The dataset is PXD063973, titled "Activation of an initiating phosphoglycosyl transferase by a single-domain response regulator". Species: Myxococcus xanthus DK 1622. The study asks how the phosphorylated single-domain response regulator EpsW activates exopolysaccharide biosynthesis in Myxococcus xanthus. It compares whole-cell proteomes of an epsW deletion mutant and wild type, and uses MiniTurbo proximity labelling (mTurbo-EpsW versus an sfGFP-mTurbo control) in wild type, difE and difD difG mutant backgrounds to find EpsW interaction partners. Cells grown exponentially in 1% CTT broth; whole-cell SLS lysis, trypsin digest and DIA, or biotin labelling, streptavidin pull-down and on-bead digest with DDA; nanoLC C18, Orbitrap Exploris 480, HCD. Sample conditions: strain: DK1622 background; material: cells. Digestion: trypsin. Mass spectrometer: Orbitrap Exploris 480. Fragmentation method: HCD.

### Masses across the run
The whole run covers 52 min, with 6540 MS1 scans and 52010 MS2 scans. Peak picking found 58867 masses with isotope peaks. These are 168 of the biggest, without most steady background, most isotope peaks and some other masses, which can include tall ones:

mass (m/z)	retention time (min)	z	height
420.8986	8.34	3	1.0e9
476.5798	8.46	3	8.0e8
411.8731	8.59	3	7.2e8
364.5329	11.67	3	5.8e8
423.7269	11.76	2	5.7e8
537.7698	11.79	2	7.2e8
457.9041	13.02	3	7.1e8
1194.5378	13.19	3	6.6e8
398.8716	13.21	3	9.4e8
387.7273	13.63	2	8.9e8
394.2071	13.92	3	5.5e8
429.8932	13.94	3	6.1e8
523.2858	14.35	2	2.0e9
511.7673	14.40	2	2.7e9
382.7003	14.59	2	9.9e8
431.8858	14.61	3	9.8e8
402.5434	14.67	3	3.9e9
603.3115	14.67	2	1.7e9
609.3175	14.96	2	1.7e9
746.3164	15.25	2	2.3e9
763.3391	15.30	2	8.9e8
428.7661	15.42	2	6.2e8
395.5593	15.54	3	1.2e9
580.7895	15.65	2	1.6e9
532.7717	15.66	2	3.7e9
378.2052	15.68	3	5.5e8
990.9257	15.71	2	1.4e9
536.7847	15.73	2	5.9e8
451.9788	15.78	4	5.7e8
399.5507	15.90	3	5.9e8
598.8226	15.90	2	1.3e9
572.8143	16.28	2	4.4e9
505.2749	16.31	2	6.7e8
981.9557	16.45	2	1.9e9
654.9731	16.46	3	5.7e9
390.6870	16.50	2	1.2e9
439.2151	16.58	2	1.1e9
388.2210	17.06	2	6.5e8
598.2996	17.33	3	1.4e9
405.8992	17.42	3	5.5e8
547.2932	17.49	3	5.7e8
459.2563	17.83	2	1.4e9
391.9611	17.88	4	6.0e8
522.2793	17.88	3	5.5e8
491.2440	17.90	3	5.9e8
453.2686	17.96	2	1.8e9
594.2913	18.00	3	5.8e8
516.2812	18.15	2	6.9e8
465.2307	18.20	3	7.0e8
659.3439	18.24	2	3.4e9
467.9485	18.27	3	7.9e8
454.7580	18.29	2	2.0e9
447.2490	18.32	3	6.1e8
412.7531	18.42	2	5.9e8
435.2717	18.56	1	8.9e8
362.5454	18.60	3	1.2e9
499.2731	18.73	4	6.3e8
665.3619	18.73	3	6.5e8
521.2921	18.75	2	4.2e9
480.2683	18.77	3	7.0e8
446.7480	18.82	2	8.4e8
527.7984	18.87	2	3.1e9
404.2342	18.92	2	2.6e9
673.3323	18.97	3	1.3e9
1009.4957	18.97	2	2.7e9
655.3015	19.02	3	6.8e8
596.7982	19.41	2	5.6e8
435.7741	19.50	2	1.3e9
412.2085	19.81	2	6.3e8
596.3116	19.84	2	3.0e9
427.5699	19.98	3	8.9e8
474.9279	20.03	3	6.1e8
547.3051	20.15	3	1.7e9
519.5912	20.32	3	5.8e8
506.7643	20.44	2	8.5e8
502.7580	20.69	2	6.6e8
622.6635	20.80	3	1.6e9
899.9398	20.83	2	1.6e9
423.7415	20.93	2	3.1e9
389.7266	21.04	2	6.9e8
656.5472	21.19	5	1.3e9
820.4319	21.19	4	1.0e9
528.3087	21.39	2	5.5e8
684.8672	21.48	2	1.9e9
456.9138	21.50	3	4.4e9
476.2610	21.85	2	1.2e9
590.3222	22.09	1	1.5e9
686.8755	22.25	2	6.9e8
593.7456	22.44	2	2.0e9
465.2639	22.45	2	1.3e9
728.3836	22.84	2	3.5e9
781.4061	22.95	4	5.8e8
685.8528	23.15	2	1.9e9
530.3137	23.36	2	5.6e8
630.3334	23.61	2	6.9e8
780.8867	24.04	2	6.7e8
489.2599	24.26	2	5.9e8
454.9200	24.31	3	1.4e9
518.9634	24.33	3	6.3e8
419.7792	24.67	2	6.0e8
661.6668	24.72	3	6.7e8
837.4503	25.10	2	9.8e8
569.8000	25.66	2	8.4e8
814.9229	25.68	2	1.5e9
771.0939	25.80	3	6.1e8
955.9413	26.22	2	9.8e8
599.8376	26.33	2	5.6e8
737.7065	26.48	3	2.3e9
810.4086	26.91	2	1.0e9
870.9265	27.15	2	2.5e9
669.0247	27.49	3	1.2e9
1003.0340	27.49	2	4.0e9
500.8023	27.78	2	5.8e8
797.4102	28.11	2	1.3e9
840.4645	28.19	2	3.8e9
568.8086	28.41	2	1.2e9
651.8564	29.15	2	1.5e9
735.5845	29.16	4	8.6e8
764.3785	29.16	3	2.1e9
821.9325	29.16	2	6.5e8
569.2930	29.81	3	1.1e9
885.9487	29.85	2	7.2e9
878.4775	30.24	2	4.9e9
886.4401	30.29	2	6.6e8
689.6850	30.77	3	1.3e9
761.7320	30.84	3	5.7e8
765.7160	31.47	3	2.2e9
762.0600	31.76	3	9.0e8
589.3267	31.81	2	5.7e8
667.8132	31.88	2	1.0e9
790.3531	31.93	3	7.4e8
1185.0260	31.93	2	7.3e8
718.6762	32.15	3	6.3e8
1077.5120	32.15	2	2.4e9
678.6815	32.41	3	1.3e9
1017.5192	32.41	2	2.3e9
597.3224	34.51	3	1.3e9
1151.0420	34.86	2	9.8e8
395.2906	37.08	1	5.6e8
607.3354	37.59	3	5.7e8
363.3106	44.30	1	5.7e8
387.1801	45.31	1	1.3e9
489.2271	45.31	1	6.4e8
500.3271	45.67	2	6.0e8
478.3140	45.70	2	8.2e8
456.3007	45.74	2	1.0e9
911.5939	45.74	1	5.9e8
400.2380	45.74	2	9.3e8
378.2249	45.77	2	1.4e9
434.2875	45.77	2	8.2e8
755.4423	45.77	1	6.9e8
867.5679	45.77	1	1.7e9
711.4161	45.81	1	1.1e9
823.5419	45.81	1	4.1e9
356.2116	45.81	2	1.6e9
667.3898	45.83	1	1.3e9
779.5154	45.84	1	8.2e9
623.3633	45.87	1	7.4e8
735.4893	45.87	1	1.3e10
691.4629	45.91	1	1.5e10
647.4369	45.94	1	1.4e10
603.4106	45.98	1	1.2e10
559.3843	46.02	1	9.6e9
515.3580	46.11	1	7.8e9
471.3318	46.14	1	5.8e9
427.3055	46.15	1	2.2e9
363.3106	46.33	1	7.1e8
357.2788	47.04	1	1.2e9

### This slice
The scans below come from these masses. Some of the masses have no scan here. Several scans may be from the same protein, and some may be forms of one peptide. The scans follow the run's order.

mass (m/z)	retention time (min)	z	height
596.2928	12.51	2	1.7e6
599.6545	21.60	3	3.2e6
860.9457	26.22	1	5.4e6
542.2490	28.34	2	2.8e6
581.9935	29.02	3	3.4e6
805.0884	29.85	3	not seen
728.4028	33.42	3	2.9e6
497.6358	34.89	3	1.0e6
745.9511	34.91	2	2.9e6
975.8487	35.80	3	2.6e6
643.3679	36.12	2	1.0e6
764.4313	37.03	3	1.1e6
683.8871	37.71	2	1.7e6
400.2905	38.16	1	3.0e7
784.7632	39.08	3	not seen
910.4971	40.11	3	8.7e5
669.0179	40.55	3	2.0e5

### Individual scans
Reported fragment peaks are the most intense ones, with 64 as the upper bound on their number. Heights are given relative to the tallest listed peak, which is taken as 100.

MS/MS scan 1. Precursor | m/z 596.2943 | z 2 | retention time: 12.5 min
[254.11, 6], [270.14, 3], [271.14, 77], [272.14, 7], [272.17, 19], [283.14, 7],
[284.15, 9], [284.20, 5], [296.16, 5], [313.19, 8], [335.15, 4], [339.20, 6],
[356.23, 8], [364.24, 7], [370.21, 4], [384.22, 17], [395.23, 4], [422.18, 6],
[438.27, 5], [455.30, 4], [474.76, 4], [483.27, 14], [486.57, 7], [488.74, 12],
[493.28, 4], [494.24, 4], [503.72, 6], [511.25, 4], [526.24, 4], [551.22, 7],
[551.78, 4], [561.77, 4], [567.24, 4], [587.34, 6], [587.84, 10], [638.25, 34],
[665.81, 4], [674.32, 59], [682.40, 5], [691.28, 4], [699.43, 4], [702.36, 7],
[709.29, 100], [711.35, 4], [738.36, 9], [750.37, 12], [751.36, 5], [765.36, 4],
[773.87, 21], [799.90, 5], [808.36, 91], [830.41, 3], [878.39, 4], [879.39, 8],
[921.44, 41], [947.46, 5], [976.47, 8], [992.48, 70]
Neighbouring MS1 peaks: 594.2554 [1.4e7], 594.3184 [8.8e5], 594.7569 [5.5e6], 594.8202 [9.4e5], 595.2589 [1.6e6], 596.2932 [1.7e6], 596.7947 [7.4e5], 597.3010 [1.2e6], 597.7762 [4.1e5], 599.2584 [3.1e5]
Assignment: AQALVASESC[Carbamidomethyl]R 0.99
Identified fragments:
[254.11, 6] b3-NH3+, [270.14, 3] ?, [271.14, 77] b3+, [272.14, 7] ?, [272.17, 19] ?, [283.14, 7] ?,
[284.15, 9] ?, [284.20, 5] internal ALV, [296.16, 5] ?, [313.19, 8] internal QAL, [335.15, 4] y2+, [339.20, 6] ?,
[356.23, 8] a4+, [364.24, 7] ?, [370.21, 4] ?, [384.22, 17] b4+, [395.23, 4] ?, [422.18, 6] y3+,
[438.27, 5] ?, [455.30, 4] ?, [474.76, 4] ?, [483.27, 14] ?, [486.57, 7] ?, [488.74, 12] ?,
[493.28, 4] ?, [494.24, 4] ?, [503.72, 6] ?, [511.25, 4] ?, [526.24, 4] ?, [551.22, 7] y4+,
[551.78, 4] ?, [561.77, 4] ?, [567.24, 4] ?, [587.34, 6] ?, [587.84, 10] ?, [638.25, 34] y5+,
[665.81, 4] ?, [674.32, 59] ?, [682.40, 5] ?, [691.28, 4] y6-H2O+, [699.43, 4] ?, [702.36, 7] ?,
[709.29, 100] y6+, [711.35, 4] ?, [738.36, 9] ?, [750.37, 12] ?, [751.36, 5] ?, [765.36, 4] ?,
[773.87, 21] ?, [799.90, 5] ?, [808.36, 91] y7+, [830.41, 3] ?, [878.39, 4] ?, [879.39, 8] ?,
[921.44, 41] y8+, [947.46, 5] ?, [976.47, 8] ?, [992.48, 70] y9+

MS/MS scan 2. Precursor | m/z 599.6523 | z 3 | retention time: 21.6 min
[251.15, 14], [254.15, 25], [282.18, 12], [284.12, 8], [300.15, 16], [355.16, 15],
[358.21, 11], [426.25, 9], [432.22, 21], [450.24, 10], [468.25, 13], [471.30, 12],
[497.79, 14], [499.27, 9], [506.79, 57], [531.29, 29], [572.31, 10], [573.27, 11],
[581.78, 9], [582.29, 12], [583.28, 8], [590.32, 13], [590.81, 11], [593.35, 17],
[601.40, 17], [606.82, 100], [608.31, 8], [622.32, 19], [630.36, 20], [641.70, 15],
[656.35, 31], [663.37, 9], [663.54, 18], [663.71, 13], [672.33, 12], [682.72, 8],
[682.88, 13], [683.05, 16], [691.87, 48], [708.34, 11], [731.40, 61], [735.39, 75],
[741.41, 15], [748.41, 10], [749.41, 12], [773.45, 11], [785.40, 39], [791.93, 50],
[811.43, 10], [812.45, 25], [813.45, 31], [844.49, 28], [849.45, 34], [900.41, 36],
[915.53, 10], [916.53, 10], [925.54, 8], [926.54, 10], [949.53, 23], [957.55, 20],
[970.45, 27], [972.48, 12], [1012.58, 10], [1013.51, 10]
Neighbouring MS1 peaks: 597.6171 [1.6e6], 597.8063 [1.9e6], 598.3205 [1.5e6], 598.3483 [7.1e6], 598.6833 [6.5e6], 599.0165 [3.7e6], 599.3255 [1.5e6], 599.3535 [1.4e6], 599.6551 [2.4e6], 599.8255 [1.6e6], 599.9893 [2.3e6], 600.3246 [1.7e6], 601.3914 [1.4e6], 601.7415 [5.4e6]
Assignment: VDLSAVPEAERPSALSR 0.99
Identified fragments:
[251.15, 14] ?, [254.15, 25] ?, [282.18, 12] ?, [284.12, 8] ?, [300.15, 16] ?, [355.16, 15] ?,
[358.21, 11] y3-NH3+, [426.25, 9] ?, [432.22, 21] ?, [450.24, 10] ?, [468.25, 13] b5-H2O+, [471.30, 12] ?,
[497.79, 14] ?, [499.27, 9] ?, [506.79, 57] ?, [531.29, 29] ?, [572.31, 10] ?, [573.27, 11] ?,
[581.78, 9] ?, [582.29, 12] ?, [583.28, 8] internal PEAER, [590.32, 13] ?, [590.81, 11] ?, [593.35, 17] ?,
[601.40, 17] ?, [606.82, 100] y11++, [608.31, 8] ?, [622.32, 19] ?, [630.36, 20] y6+, [641.70, 15] ?,
[656.35, 31] y12++, [663.37, 9] ?, [663.54, 18] ?, [663.71, 13] ?, [672.33, 12] ?, [682.72, 8] ?,
[682.88, 13] y13-H2O++, [683.05, 16] ?, [691.87, 48] y13++, [708.34, 11] ?, [731.40, 61] ?, [735.39, 75] y14++,
[741.41, 15] ?, [748.41, 10] ?, [749.41, 12] ?, [773.45, 11] ?, [785.40, 39] ?, [791.93, 50] y15++,
[811.43, 10] b8+, [812.45, 25] ?, [813.45, 31] ?, [844.49, 28] ?, [849.45, 34] y16++, [900.41, 36] ?,
[915.53, 10] ?, [916.53, 10] ?, [925.54, 8] ?, [926.54, 10] ?, [949.53, 23] ?, [957.55, 20] ?,
[970.45, 27] ?, [972.48, 12] ?, [1012.58, 10] ?, [1013.51, 10] ?

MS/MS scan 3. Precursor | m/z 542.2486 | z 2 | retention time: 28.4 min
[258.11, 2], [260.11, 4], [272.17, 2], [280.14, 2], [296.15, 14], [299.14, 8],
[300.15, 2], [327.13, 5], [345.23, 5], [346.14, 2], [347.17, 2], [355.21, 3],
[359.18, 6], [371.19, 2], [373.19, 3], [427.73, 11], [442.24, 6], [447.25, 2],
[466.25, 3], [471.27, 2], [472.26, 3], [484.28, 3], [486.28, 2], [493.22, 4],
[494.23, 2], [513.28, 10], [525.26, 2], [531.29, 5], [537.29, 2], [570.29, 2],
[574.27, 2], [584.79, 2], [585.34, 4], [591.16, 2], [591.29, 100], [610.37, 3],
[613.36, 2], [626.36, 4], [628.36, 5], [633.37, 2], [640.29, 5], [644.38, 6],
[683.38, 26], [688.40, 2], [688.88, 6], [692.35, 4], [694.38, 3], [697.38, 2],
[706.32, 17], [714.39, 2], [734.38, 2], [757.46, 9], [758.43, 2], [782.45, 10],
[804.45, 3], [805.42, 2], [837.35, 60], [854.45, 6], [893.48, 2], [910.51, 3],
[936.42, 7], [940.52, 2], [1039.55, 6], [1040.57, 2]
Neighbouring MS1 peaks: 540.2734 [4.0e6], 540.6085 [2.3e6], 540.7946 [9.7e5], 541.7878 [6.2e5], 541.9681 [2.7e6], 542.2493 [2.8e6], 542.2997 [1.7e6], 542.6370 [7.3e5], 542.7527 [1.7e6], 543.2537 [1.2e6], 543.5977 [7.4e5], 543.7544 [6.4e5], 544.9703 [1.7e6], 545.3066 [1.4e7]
Assignment: FVMDPFDGR 0.99
Identified fragments:
[258.11, 2] ?, [260.11, 4] ?, [272.17, 2] ?, [280.14, 2] ?, [296.15, 14] y5++, [299.14, 8] ?,
[300.15, 2] ?, [327.13, 5] ?, [345.23, 5] ?, [346.14, 2] internal VMD, [347.17, 2] y3+, [355.21, 3] ?,
[359.18, 6] ?, [371.19, 2] ?, [373.19, 3] ?, [427.73, 11] ?, [442.24, 6] ?, [447.25, 2] ?,
[466.25, 3] ?, [471.27, 2] ?, [472.26, 3] ?, [484.28, 3] ?, [486.28, 2] ?, [493.22, 4] b4+,
[494.23, 2] y4+, [513.28, 10] ?, [525.26, 2] ?, [531.29, 5] ?, [537.29, 2] ?, [570.29, 2] ?,
[574.27, 2] y5-NH3+, [584.79, 2] ?, [585.34, 4] ?, [591.16, 2] ?, [591.29, 100] y5+, [610.37, 3] ?,
[613.36, 2] ?, [626.36, 4] ?, [628.36, 5] ?, [633.37, 2] ?, [640.29, 5] ?, [644.38, 6] ?,
[683.38, 26] ?, [688.40, 2] ?, [688.88, 6] ?, [692.35, 4] ?, [694.38, 3] ?, [697.38, 2] ?,
[706.32, 17] y6+, [714.39, 2] ?, [734.38, 2] ?, [757.46, 9] ?, [758.43, 2] ?, [782.45, 10] ?,
[804.45, 3] ?, [805.42, 2] ?, [837.35, 60] y7+, [854.45, 6] ?, [893.48, 2] ?, [910.51, 3] ?,
[936.42, 7] y8+, [940.52, 2] ?, [1039.55, 6] ?, [1040.57, 2] ?
Probable second peptide in the scan: VMQLLEQVGLASHAK (3+), giving y3+ 355.21, b3+ 359.18, y4+ 442.24, b4+ 472.26, y5+ 513.28, b5+ 585.34, y6+ 626.36, y7+ 683.38, b6+ 714.39, y8+ 782.45, y9+ 910.51, y10+ 1039.55

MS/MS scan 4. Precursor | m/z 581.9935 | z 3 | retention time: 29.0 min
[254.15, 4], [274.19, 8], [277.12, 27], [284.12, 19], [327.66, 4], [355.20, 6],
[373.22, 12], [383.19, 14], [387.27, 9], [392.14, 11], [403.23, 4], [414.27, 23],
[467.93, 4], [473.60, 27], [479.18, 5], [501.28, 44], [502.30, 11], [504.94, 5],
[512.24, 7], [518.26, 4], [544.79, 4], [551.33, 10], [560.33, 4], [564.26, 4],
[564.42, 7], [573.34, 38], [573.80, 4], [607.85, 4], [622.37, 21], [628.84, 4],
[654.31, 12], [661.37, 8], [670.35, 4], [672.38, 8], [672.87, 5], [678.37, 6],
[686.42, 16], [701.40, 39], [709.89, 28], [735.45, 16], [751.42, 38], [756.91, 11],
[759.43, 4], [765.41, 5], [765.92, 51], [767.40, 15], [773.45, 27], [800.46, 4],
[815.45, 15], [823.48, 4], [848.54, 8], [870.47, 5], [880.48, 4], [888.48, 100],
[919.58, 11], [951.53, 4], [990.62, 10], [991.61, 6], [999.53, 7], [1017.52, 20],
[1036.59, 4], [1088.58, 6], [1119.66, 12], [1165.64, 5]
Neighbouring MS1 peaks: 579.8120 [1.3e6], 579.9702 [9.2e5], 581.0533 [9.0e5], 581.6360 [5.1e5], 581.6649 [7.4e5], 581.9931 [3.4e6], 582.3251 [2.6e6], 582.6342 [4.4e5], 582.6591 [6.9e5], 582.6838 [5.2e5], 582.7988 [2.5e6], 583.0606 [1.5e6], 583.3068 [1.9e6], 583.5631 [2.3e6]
Assignment: IEPGEVEAALLAHPAVK 0.99
Identified fragments:
[254.15, 4] ?, [274.19, 8] ?, [277.12, 27] ?, [284.12, 19] ?, [327.66, 4] ?, [355.20, 6] ?,
[373.22, 12] ?, [383.19, 14] ?, [387.27, 9] ?, [392.14, 11] ?, [403.23, 4] ?, [414.27, 23] y4+,
[467.93, 4] ?, [473.60, 27] ?, [479.18, 5] ?, [501.28, 44] y15+++, [502.30, 11] ?, [504.94, 5] ?,
[512.24, 7] ?, [518.26, 4] ?, [544.79, 4] ?, [551.33, 10] y5+, [560.33, 4] y11++, [564.26, 4] ?,
[564.42, 7] ?, [573.34, 38] ?, [573.80, 4] ?, [607.85, 4] ?, [622.37, 21] y6+, [628.84, 4] ?,
[654.31, 12] ?, [661.37, 8] ?, [670.35, 4] ?, [672.38, 8] ?, [672.87, 5] ?, [678.37, 6] ?,
[686.42, 16] ?, [701.40, 39] ?, [709.89, 28] ?, [735.45, 16] y7+, [751.42, 38] y15++, [756.91, 11] ?,
[759.43, 4] ?, [765.41, 5] ?, [765.92, 51] ?, [767.40, 15] ?, [773.45, 27] ?, [800.46, 4] ?,
[815.45, 15] ?, [823.48, 4] ?, [848.54, 8] y8+, [870.47, 5] ?, [880.48, 4] ?, [888.48, 100] ?,
[919.58, 11] y9+, [951.53, 4] ?, [990.62, 10] y10+, [991.61, 6] ?, [999.53, 7] ?, [1017.52, 20] ?,
[1036.59, 4] ?, [1088.58, 6] ?, [1119.66, 12] y11+, [1165.64, 5] ?
Probable second peptide in the scan: FEDSLADLVR (2+), giving y2+ 274.19, b2+ 277.12, y3+ 387.27, b3+ 392.14, b4+ 479.18, y4+ 502.30, y5+ 573.34, y6+ 686.42, y7+ 773.45, y8+ 888.48, y9+ 1017.52

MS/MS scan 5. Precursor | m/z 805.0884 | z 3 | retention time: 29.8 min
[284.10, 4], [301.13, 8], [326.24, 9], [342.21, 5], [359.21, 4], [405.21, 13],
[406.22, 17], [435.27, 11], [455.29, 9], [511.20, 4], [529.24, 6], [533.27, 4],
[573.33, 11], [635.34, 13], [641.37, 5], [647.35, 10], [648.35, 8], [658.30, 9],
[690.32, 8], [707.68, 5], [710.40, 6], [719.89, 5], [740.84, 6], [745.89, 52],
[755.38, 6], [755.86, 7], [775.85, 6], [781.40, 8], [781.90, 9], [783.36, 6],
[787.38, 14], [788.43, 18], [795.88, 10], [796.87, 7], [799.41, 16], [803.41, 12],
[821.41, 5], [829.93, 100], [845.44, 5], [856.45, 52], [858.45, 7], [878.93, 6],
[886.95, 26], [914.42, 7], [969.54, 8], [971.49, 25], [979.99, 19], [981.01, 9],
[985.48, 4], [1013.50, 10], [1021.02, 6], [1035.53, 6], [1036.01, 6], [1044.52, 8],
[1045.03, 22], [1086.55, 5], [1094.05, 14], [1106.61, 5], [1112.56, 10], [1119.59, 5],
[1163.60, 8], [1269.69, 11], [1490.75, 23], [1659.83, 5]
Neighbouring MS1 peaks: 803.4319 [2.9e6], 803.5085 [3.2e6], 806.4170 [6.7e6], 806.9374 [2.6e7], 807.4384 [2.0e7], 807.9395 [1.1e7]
Assignment: LLVEWNPAPTEGHLPADTLPSR 0.99
Identified fragments:
[284.10, 4] ?, [301.13, 8] internal WN, [326.24, 9] b3+, [342.21, 5] ?, [359.21, 4] y3+, [405.21, 13] ?,
[406.22, 17] ?, [435.27, 11] ?, [455.29, 9] b4+, [511.20, 4] ?, [529.24, 6] internal VEWN, [533.27, 4] ?,
[573.33, 11] y5+, [635.34, 13] ?, [641.37, 5] b5+, [647.35, 10] ?, [648.35, 8] ?, [658.30, 9] ?,
[690.32, 8] ?, [707.68, 5] ?, [710.40, 6] ?, [719.89, 5] ?, [740.84, 6] ?, [745.89, 52] y14++,
[755.38, 6] ?, [755.86, 7] ?, [775.85, 6] ?, [781.40, 8] y15++, [781.90, 9] y15++ isotope, [783.36, 6] ?,
[787.38, 14] ?, [788.43, 18] ?, [795.88, 10] ?, [796.87, 7] ?, [799.41, 16] precursor-NH3+++, [803.41, 12] ?,
[821.41, 5] y16-NH3++, [829.93, 100] y16++, [845.44, 5] ?, [856.45, 52] y8+, [858.45, 7] ?, [878.93, 6] ?,
[886.95, 26] y17++, [914.42, 7] ?, [969.54, 8] y9+, [971.49, 25] b18++, [979.99, 19] y18++, [981.01, 9] ?,
[985.48, 4] ?, [1013.50, 10] ?, [1021.02, 6] ?, [1035.53, 6] y19-H2O++, [1036.01, 6] y19-NH3++, [1044.52, 8] y19++,
[1045.03, 22] ?, [1086.55, 5] ?, [1094.05, 14] y20++, [1106.61, 5] y10+, [1112.56, 10] ?, [1119.59, 5] ?,
[1163.60, 8] y11+, [1269.69, 11] ?, [1490.75, 23] y14+, [1659.83, 5] ?

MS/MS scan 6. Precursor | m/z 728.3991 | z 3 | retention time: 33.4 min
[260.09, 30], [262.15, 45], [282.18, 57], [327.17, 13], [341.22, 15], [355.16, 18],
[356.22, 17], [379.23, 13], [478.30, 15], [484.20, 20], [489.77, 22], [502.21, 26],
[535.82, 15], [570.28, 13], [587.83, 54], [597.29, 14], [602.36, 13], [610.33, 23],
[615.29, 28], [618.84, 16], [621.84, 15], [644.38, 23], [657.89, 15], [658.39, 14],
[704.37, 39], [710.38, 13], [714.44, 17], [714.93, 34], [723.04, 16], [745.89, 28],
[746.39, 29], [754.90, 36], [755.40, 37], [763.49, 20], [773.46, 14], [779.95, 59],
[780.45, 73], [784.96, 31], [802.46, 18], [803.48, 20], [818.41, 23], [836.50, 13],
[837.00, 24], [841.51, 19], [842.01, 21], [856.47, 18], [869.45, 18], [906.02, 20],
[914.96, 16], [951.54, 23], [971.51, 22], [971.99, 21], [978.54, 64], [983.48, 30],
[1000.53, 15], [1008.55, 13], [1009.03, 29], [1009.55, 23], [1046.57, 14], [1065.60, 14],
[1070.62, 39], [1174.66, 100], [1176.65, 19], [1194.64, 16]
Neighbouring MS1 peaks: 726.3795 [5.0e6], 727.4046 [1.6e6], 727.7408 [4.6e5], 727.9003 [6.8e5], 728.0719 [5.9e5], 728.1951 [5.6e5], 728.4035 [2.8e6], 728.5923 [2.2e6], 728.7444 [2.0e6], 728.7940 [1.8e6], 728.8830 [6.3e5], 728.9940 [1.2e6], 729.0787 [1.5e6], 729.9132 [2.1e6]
Assignment: DGSLELLPALPVPEGRPTPPK 0.90
Identified fragments:
[260.09, 30] b3+, [262.15, 45] ?, [282.18, 57] internal LPA, [327.17, 13] ?, [341.22, 15] y3+, [355.16, 18] b4-H2O+,
[356.22, 17] ?, [379.23, 13] internal PALP, [478.30, 15] internal PALPV, [484.20, 20] b5-H2O+, [489.77, 22] y9++, [502.21, 26] ?,
[535.82, 15] ?, [570.28, 13] ?, [587.83, 54] y11++, [597.29, 14] b6-H2O+, [602.36, 13] ?, [610.33, 23] ?,
[615.29, 28] b6+, [618.84, 16] ?, [621.84, 15] ?, [644.38, 23] y12++, [657.89, 15] ?, [658.39, 14] ?,
[704.37, 39] ?, [710.38, 13] b7-H2O+, [714.44, 17] ?, [714.93, 34] ?, [723.04, 16] ?, [745.89, 28] ?,
[746.39, 29] ?, [754.90, 36] ?, [755.40, 37] ?, [763.49, 20] ?, [773.46, 14] ?, [779.95, 59] ?,
[780.45, 73] ?, [784.96, 31] y15++, [802.46, 18] ?, [803.48, 20] ?, [818.41, 23] ?, [836.50, 13] ?,
[837.00, 24] ?, [841.51, 19] y16++, [842.01, 21] y16++ isotope, [856.47, 18] ?, [869.45, 18] ?, [906.02, 20] y17++,
[914.96, 16] ?, [951.54, 23] ?, [971.51, 22] ?, [971.99, 21] ?, [978.54, 64] y9+, [983.48, 30] ?,
[1000.53, 15] ?, [1008.55, 13] ?, [1009.03, 29] ?, [1009.55, 23] b10+, [1046.57, 14] ?, [1065.60, 14] ?,
[1070.62, 39] ?, [1174.66, 100] y11+, [1176.65, 19] ?, [1194.64, 16] ?

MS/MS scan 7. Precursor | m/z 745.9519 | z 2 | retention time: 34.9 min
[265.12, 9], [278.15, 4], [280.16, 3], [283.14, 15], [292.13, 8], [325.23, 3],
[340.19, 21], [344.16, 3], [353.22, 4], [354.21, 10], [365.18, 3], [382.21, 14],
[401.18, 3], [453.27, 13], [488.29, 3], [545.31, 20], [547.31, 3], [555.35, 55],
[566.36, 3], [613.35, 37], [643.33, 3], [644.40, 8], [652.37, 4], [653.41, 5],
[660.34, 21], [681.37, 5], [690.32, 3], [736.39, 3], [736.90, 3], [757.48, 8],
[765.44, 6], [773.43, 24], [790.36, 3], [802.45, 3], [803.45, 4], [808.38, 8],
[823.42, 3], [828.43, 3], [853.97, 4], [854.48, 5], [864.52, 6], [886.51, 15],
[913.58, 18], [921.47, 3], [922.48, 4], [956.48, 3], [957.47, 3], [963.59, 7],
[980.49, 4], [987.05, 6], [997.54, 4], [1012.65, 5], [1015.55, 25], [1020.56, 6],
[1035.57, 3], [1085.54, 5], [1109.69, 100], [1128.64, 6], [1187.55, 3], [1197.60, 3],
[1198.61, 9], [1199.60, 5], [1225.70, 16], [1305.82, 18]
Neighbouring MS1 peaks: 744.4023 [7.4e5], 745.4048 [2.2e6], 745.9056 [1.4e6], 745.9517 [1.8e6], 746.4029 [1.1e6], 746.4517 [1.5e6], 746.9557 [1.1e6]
Assignment: GQPVPVGVIGELVVK 0.99
Identified fragments:
[265.12, 9] ?, [278.15, 4] ?, [280.16, 3] ?, [283.14, 15] b3+, [292.13, 8] ?, [325.23, 3] ?,
[340.19, 21] ?, [344.16, 3] ?, [353.22, 4] internal VPVG, [354.21, 10] a4+, [365.18, 3] b4-NH3+, [382.21, 14] b4+,
[401.18, 3] ?, [453.27, 13] ?, [488.29, 3] ?, [545.31, 20] ?, [547.31, 3] ?, [555.35, 55] y11++,
[566.36, 3] ?, [613.35, 37] ?, [643.33, 3] ?, [644.40, 8] y6+, [652.37, 4] ?, [653.41, 5] y13++,
[660.34, 21] ?, [681.37, 5] ?, [690.32, 3] ?, [736.39, 3] ?, [736.90, 3] ?, [757.48, 8] y7+,
[765.44, 6] ?, [773.43, 24] ?, [790.36, 3] ?, [802.45, 3] ?, [803.45, 4] ?, [808.38, 8] ?,
[823.42, 3] ?, [828.43, 3] ?, [853.97, 4] ?, [854.48, 5] ?, [864.52, 6] ?, [886.51, 15] b10-H2O+,
[913.58, 18] y9+, [921.47, 3] ?, [922.48, 4] ?, [956.48, 3] ?, [957.47, 3] ?, [963.59, 7] ?,
[980.49, 4] ?, [987.05, 6] ?, [997.54, 4] ?, [1012.65, 5] y10+, [1015.55, 25] ?, [1020.56, 6] ?,
[1035.57, 3] ?, [1085.54, 5] ?, [1109.69, 100] y11+, [1128.64, 6] b12-H2O+, [1187.55, 3] ?, [1197.60, 3] ?,
[1198.61, 9] ?, [1199.60, 5] ?, [1225.70, 16] ?, [1305.82, 18] y13+

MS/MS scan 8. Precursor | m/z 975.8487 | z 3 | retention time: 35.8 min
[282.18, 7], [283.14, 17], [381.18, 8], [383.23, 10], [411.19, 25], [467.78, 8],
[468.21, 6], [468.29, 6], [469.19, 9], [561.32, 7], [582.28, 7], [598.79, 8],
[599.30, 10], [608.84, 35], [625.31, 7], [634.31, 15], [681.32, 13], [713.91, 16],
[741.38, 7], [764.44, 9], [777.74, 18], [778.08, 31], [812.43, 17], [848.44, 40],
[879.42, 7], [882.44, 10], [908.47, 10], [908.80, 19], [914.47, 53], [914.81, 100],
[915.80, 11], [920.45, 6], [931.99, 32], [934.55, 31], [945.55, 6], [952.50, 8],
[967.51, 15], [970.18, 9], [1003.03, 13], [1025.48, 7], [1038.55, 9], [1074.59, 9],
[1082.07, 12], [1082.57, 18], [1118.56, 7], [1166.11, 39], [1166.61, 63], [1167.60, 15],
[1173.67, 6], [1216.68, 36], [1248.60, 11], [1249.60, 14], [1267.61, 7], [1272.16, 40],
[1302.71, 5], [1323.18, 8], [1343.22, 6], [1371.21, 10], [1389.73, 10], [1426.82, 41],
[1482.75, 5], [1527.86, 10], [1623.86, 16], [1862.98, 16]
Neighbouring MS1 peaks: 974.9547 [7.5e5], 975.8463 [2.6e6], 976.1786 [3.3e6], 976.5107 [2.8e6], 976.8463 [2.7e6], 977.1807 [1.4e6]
Assignment: ALPTPDPASAAAPAAPHSEVEATLVSLWR 0.90
Identified fragments:
[282.18, 7] b3+, [283.14, 17] ?, [381.18, 8] internal PDPA, [383.23, 10] b4+, [411.19, 25] internal PTPD, [467.78, 8] ?,
[468.21, 6] internal PDPAS, [468.29, 6] ?, [469.19, 9] ?, [561.32, 7] y4+, [582.28, 7] ?, [598.79, 8] ?,
[599.30, 10] ?, [608.84, 35] ?, [625.31, 7] ?, [634.31, 15] ?, [681.32, 13] ?, [713.91, 16] ?,
[741.38, 7] ?, [764.44, 9] ?, [777.74, 18] ?, [778.08, 31] ?, [812.43, 17] y14++, [848.44, 40] ?,
[879.42, 7] ?, [882.44, 10] ?, [908.47, 10] ?, [908.80, 19] ?, [914.47, 53] y27+++, [914.81, 100] y27+++ isotope,
[915.80, 11] ?, [920.45, 6] ?, [931.99, 32] y17++, [934.55, 31] ?, [945.55, 6] y8+, [952.50, 8] ?,
[967.51, 15] y18++, [970.18, 9] precursor-NH3+++, [1003.03, 13] y19++, [1025.48, 7] ?, [1038.55, 9] y20++, [1074.59, 9] y9+,
[1082.07, 12] y21++, [1082.57, 18] ?, [1118.56, 7] ?, [1166.11, 39] y23++, [1166.61, 63] y23++ isotope, [1167.60, 15] ?,
[1173.67, 6] y10+, [1216.68, 36] ?, [1248.60, 11] ?, [1249.60, 14] ?, [1267.61, 7] ?, [1272.16, 40] y25++,
[1302.71, 5] y11+, [1323.18, 8] ?, [1343.22, 6] ?, [1371.21, 10] y27++, [1389.73, 10] y12+, [1426.82, 41] ?,
[1482.75, 5] ?, [1527.86, 10] ?, [1623.86, 16] y14+, [1862.98, 16] y17+
Probable second peptide in the scan: QLEDLESNLATALTPLPGQPGAAGILAHK (3+), giving y10+ 934.55, y13+ 1216.68, y15+ 1426.82, y16+ 1527.86

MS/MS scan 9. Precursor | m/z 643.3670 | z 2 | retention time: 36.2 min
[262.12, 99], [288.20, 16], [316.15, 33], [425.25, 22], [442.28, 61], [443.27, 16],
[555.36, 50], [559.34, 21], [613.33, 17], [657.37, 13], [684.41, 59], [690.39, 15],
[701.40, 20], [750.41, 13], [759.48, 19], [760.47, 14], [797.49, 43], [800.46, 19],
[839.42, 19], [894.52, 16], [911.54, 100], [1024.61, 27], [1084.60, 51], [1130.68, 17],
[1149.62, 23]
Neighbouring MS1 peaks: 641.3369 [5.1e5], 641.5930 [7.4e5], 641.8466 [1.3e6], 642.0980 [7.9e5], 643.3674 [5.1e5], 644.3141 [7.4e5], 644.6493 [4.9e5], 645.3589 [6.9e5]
Assignment: FNLNLELPGLR 0.99
Identified fragments:
[262.12, 99] b2+, [288.20, 16] y2+, [316.15, 33] ?, [425.25, 22] y4-NH3+, [442.28, 61] y4+, [443.27, 16] ?,
[555.36, 50] y5+, [559.34, 21] ?, [613.33, 17] ?, [657.37, 13] ?, [684.41, 59] y6+, [690.39, 15] ?,
[701.40, 20] ?, [750.41, 13] ?, [759.48, 19] ?, [760.47, 14] ?, [797.49, 43] y7+, [800.46, 19] ?,
[839.42, 19] ?, [894.52, 16] y8-NH3+, [911.54, 100] y8+, [1024.61, 27] y9+, [1084.60, 51] ?, [1130.68, 17] ?,
[1149.62, 23] ?

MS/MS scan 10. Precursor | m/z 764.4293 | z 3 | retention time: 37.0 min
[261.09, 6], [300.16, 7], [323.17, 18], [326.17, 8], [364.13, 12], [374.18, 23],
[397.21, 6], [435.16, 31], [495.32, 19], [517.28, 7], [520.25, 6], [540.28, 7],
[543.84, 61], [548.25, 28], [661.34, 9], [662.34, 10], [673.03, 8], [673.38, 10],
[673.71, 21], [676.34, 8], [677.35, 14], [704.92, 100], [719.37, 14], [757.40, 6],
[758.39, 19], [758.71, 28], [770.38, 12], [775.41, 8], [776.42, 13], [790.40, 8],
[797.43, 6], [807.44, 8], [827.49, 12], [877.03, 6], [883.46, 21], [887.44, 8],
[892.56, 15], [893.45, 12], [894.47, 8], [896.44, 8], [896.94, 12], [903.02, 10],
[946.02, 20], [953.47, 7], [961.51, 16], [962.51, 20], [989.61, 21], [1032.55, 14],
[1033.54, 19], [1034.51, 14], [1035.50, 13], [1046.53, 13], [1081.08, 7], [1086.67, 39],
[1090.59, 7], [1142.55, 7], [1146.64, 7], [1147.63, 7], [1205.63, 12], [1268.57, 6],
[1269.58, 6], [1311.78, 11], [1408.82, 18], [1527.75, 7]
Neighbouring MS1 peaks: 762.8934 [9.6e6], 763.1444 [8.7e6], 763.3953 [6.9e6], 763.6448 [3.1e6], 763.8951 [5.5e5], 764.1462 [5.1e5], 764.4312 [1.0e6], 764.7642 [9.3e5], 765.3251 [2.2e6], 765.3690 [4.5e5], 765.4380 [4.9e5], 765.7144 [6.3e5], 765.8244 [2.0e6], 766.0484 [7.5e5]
Assignment: LMELPDLAPPGAPPPLLLTHAK 0.90
Identified fragments:
[261.09, 6] ?, [300.16, 7] internal DLA, [323.17, 18] internal APPG, [326.17, 8] internal LPD, [364.13, 12] ?, [374.18, 23] b3+,
[397.21, 6] internal PDLA, [435.16, 31] ?, [495.32, 19] y9++, [517.28, 7] internal PPGAPP, [520.25, 6] ?, [540.28, 7] ?,
[543.84, 61] y10++, [548.25, 28] ?, [661.34, 9] ?, [662.34, 10] ?, [673.03, 8] ?, [673.38, 10] ?,
[673.71, 21] ?, [676.34, 8] ?, [677.35, 14] ?, [704.92, 100] y14++, [719.37, 14] ?, [757.40, 6] ?,
[758.39, 19] ?, [758.71, 28] ?, [770.38, 12] ?, [775.41, 8] ?, [776.42, 13] ?, [790.40, 8] ?,
[797.43, 6] ?, [807.44, 8] ?, [827.49, 12] ?, [877.03, 6] ?, [883.46, 21] b8+, [887.44, 8] ?,
[892.56, 15] y8+, [893.45, 12] ?, [894.47, 8] ?, [896.44, 8] ?, [896.94, 12] ?, [903.02, 10] y18++,
[946.02, 20] ?, [953.47, 7] ?, [961.51, 16] ?, [962.51, 20] b9-H2O+, [989.61, 21] y9+, [1032.55, 14] ?,
[1033.54, 19] ?, [1034.51, 14] ?, [1035.50, 13] ?, [1046.53, 13] ?, [1081.08, 7] ?, [1086.67, 39] y10+,
[1090.59, 7] ?, [1142.55, 7] ?, [1146.64, 7] ?, [1147.63, 7] ?, [1205.63, 12] b12+, [1268.57, 6] ?,
[1269.58, 6] ?, [1311.78, 11] y13+, [1408.82, 18] y14+, [1527.75, 7] ?

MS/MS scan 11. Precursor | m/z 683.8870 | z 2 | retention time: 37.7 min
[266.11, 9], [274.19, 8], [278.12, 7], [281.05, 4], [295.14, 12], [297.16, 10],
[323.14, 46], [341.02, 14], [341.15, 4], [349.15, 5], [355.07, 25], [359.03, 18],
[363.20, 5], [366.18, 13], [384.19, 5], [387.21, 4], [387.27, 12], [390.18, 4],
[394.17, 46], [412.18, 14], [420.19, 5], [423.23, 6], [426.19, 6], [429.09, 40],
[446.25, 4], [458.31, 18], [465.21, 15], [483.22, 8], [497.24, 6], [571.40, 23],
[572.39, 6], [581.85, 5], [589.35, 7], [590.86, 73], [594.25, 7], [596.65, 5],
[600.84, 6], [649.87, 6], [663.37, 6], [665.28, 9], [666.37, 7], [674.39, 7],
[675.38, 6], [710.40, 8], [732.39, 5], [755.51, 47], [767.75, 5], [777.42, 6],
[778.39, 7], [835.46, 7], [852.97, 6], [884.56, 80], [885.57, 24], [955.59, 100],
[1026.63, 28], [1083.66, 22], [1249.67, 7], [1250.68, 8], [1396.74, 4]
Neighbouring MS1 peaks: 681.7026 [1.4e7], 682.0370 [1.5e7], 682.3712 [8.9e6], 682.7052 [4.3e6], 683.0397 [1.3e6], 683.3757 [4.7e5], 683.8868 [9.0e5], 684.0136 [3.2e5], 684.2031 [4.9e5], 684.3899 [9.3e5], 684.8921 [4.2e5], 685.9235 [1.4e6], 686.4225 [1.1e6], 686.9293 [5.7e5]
Assignment: EGPGAAEALLALVR 0.99
Identified fragments:
[266.11, 9] b3-H2O+, [274.19, 8] y2+, [278.12, 7] ?, [281.05, 4] ?, [295.14, 12] ?, [297.16, 10] internal PGAA,
[323.14, 46] b4-H2O+, [341.02, 14] ?, [341.15, 4] b4+, [349.15, 5] ?, [355.07, 25] ?, [359.03, 18] ?,
[363.20, 5] ?, [366.18, 13] ?, [384.19, 5] a5+, [387.21, 4] ?, [387.27, 12] y3+, [390.18, 4] ?,
[394.17, 46] b5-H2O+, [412.18, 14] b5+, [420.19, 5] ?, [423.23, 6] ?, [426.19, 6] ?, [429.09, 40] ?,
[446.25, 4] ?, [458.31, 18] y4+, [465.21, 15] b6-H2O+, [483.22, 8] b6+, [497.24, 6] internal PGAAEA, [571.40, 23] y5+,
[572.39, 6] ?, [581.85, 5] y12-H2O++, [589.35, 7] ?, [590.86, 73] y12++, [594.25, 7] b7-H2O+, [596.65, 5] ?,
[600.84, 6] ?, [649.87, 6] ?, [663.37, 6] ?, [665.28, 9] b8-H2O+, [666.37, 7] ?, [674.39, 7] ?,
[675.38, 6] precursor-NH3++, [710.40, 8] ?, [732.39, 5] ?, [755.51, 47] y7+, [767.75, 5] ?, [777.42, 6] ?,
[778.39, 7] b9-H2O+, [835.46, 7] ?, [852.97, 6] ?, [884.56, 80] y8+, [885.57, 24] ?, [955.59, 100] y9+,
[1026.63, 28] y10+, [1083.66, 22] y11+, [1249.67, 7] ?, [1250.68, 8] ?, [1396.74, 4] ?

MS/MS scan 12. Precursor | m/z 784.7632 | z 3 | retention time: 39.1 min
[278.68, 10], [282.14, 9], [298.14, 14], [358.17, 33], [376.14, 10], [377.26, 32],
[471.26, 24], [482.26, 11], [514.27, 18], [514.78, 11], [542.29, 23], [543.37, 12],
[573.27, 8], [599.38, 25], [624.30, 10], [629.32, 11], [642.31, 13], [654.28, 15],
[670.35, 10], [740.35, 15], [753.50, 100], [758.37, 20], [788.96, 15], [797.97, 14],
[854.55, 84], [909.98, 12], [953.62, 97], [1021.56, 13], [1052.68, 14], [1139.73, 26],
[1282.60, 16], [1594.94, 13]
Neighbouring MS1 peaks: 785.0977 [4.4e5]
Assignment: ASQALASEPEASASVVTPIAALLR 0.90
Identified fragments:
[278.68, 10] ?, [282.14, 9] ?, [298.14, 14] internal PEA, [358.17, 33] b4+, [376.14, 10] ?, [377.26, 32] y7++,
[471.26, 24] b5+, [482.26, 11] ?, [514.27, 18] ?, [514.78, 11] ?, [542.29, 23] b6+, [543.37, 12] y5+,
[573.27, 8] ?, [599.38, 25] ?, [624.30, 10] ?, [629.32, 11] b7+, [642.31, 13] ?, [654.28, 15] ?,
[670.35, 10] ?, [740.35, 15] b8-H2O+, [753.50, 100] y7+, [758.37, 20] b8+, [788.96, 15] y16-H2O++, [797.97, 14] y16++,
[854.55, 84] y8+, [909.98, 12] ?, [953.62, 97] y9+, [1021.56, 13] ?, [1052.68, 14] y10+, [1139.73, 26] y11+,
[1282.60, 16] b14-H2O+, [1594.94, 13] y16+

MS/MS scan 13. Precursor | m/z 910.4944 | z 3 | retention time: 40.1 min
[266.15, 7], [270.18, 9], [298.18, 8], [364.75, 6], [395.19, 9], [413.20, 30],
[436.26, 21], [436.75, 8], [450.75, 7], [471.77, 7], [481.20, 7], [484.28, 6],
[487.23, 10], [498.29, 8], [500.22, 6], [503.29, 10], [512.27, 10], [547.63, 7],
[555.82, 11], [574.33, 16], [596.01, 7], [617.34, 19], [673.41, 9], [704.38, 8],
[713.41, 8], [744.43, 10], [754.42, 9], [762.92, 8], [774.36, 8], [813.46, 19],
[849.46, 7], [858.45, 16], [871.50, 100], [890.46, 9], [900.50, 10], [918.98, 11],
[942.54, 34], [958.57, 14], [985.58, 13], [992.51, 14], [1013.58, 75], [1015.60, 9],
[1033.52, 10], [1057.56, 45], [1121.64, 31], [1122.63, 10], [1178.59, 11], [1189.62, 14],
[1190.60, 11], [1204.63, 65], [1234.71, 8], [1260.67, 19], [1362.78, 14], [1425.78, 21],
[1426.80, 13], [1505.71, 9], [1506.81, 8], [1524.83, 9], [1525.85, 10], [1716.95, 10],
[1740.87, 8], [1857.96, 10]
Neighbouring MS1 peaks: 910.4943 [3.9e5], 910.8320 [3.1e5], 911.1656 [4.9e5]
Assignment: LREAFPVSLPLSDVFDAPTVAGISAR as its M+1 isotope 0.99
Identified fragments:
[266.15, 7] ?, [270.18, 9] ?, [298.18, 8] internal SLP, [364.75, 6] ?, [395.19, 9] ?, [413.20, 30] internal PLSD,
[436.26, 21] y9++, [436.75, 8] ?, [450.75, 7] b8++, [471.77, 7] y10++, [481.20, 7] ?, [484.28, 6] ?,
[487.23, 10] ?, [498.29, 8] b9-H2O++, [500.22, 6] ?, [503.29, 10] y5+, [512.27, 10] internal PLSDV, [547.63, 7] ?,
[555.82, 11] b10++, [574.33, 16] y6+, [596.01, 7] ?, [617.34, 19] b5+, [673.41, 9] y7+, [704.38, 8] b13-H2O++,
[713.41, 8] ?, [744.43, 10] ?, [754.42, 9] b14-NH3++, [762.92, 8] b14++, [774.36, 8] ?, [813.46, 19] b7+,
[849.46, 7] y17-H2O++, [858.45, 16] y17++, [871.50, 100] y9+, [890.46, 9] ?, [900.50, 10] b8+, [918.98, 11] ?,
[942.54, 34] y10+, [958.57, 14] ?, [985.58, 13] a9+, [992.51, 14] ?, [1013.58, 75] b9+, [1015.60, 9] ?,
[1033.52, 10] ?, [1057.56, 45] y11+, [1121.64, 31] ?, [1122.63, 10] ?, [1178.59, 11] ?, [1189.62, 14] b23-H2O++,
[1190.60, 11] ?, [1204.63, 65] y12+, [1234.71, 8] ?, [1260.67, 19] ?, [1362.78, 14] ?, [1425.78, 21] b13+,
[1426.80, 13] ?, [1505.71, 9] ?, [1506.81, 8] b14-H2O+, [1524.83, 9] b14+, [1525.85, 10] ?, [1716.95, 10] ?,
[1740.87, 8] ?, [1857.96, 10] b17+

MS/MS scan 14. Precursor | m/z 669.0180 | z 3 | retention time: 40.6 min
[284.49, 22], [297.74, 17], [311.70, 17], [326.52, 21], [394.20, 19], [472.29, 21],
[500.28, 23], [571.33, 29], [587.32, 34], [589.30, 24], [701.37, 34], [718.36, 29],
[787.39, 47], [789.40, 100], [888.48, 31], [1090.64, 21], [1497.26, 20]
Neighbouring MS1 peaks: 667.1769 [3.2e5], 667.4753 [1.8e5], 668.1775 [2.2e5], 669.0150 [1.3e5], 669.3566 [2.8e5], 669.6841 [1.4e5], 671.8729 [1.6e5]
Assignment: LPPYMVPATFVAMDSLPR 0.90
Identified fragments:
[284.49, 22] ?, [297.74, 17] ?, [311.70, 17] ?, [326.52, 21] ?, [394.20, 19] ?, [472.29, 21] y4+,
[500.28, 23] ?, [571.33, 29] ?, [587.32, 34] y5+, [589.30, 24] ?, [701.37, 34] b6+, [718.36, 29] y6+,
[787.39, 47] ?, [789.40, 100] y7+, [888.48, 31] y8+, [1090.64, 21] ?, [1497.26, 20] ?

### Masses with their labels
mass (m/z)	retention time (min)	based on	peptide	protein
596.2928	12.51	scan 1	AQALVASESC[Carbamidomethyl]R	Phenolphthiocerol/phthiocerol polyketide synthase subunit E (Q1D592)
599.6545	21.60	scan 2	VDLSAVPEAERPSALSR	Phenolphthiocerol/phthiocerol polyketide synthase subunit E (Q1D592)
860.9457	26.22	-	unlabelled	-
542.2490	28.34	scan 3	FVMDPFDGR	Phenolphthiocerol/phthiocerol polyketide synthase subunit E (Q1D592)
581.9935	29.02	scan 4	IEPGEVEAALLAHPAVK	Phenolphthiocerol/phthiocerol polyketide synthase subunit E (Q1D592)
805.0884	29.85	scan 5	LLVEWNPAPTEGHLPADTLPSR	Phenolphthiocerol/phthiocerol polyketide synthase subunit E (Q1D592)
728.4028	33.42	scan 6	DGSLELLPALPVPEGRPTPPK	Phenolphthiocerol/phthiocerol polyketide synthase subunit E (Q1D592)
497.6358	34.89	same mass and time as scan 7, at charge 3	GQPVPVGVIGELVVK	Phenolphthiocerol/phthiocerol polyketide synthase subunit E (Q1D592)
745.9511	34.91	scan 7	GQPVPVGVIGELVVK	Phenolphthiocerol/phthiocerol polyketide synthase subunit E (Q1D592)
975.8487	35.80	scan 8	ALPTPDPASAAAPAAPHSEVEATLVSLWR	Phenolphthiocerol/phthiocerol polyketide synthase subunit E (Q1D592)
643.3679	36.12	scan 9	FNLNLELPGLR	Phenolphthiocerol/phthiocerol polyketide synthase subunit E (Q1D592)
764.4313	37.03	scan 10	LMELPDLAPPGAPPPLLLTHAK	Phenolphthiocerol/phthiocerol polyketide synthase subunit E (Q1D592)
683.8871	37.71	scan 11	EGPGAAEALLALVR	Phenolphthiocerol/phthiocerol polyketide synthase subunit E (Q1D592)
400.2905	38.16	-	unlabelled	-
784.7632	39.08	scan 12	ASQALASEPEASASVVTPIAALLR	Phenolphthiocerol/phthiocerol polyketide synthase subunit E (Q1D592)
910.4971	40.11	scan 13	LREAFPVSLPLSDVFDAPTVAGISAR as its M+1 isotope	Phenolphthiocerol/phthiocerol polyketide synthase subunit E (Q1D592)
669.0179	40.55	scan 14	LPPYMVPATFVAMDSLPR	Phenolphthiocerol/phthiocerol polyketide synthase subunit E (Q1D592)

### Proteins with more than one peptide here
- Scans 1, 2, 3, 4, 5, 6, 7, 8, 9, 10, 11, 12, 13 and 14: 14 peptides of Phenolphthiocerol/phthiocerol polyketide synthase subunit E (MXAN_4001, Q1D592). These scans cover residues 966-991, 1368-1378, 1457-1480, 1559-1580, 2069-2082, 2167-2181, 2222-2242, 2707-2728, 2821-2831, 3081-3089, 3126-3142, 3186-3203, 3213-3241 and 3392-3408 of its 3780 residues.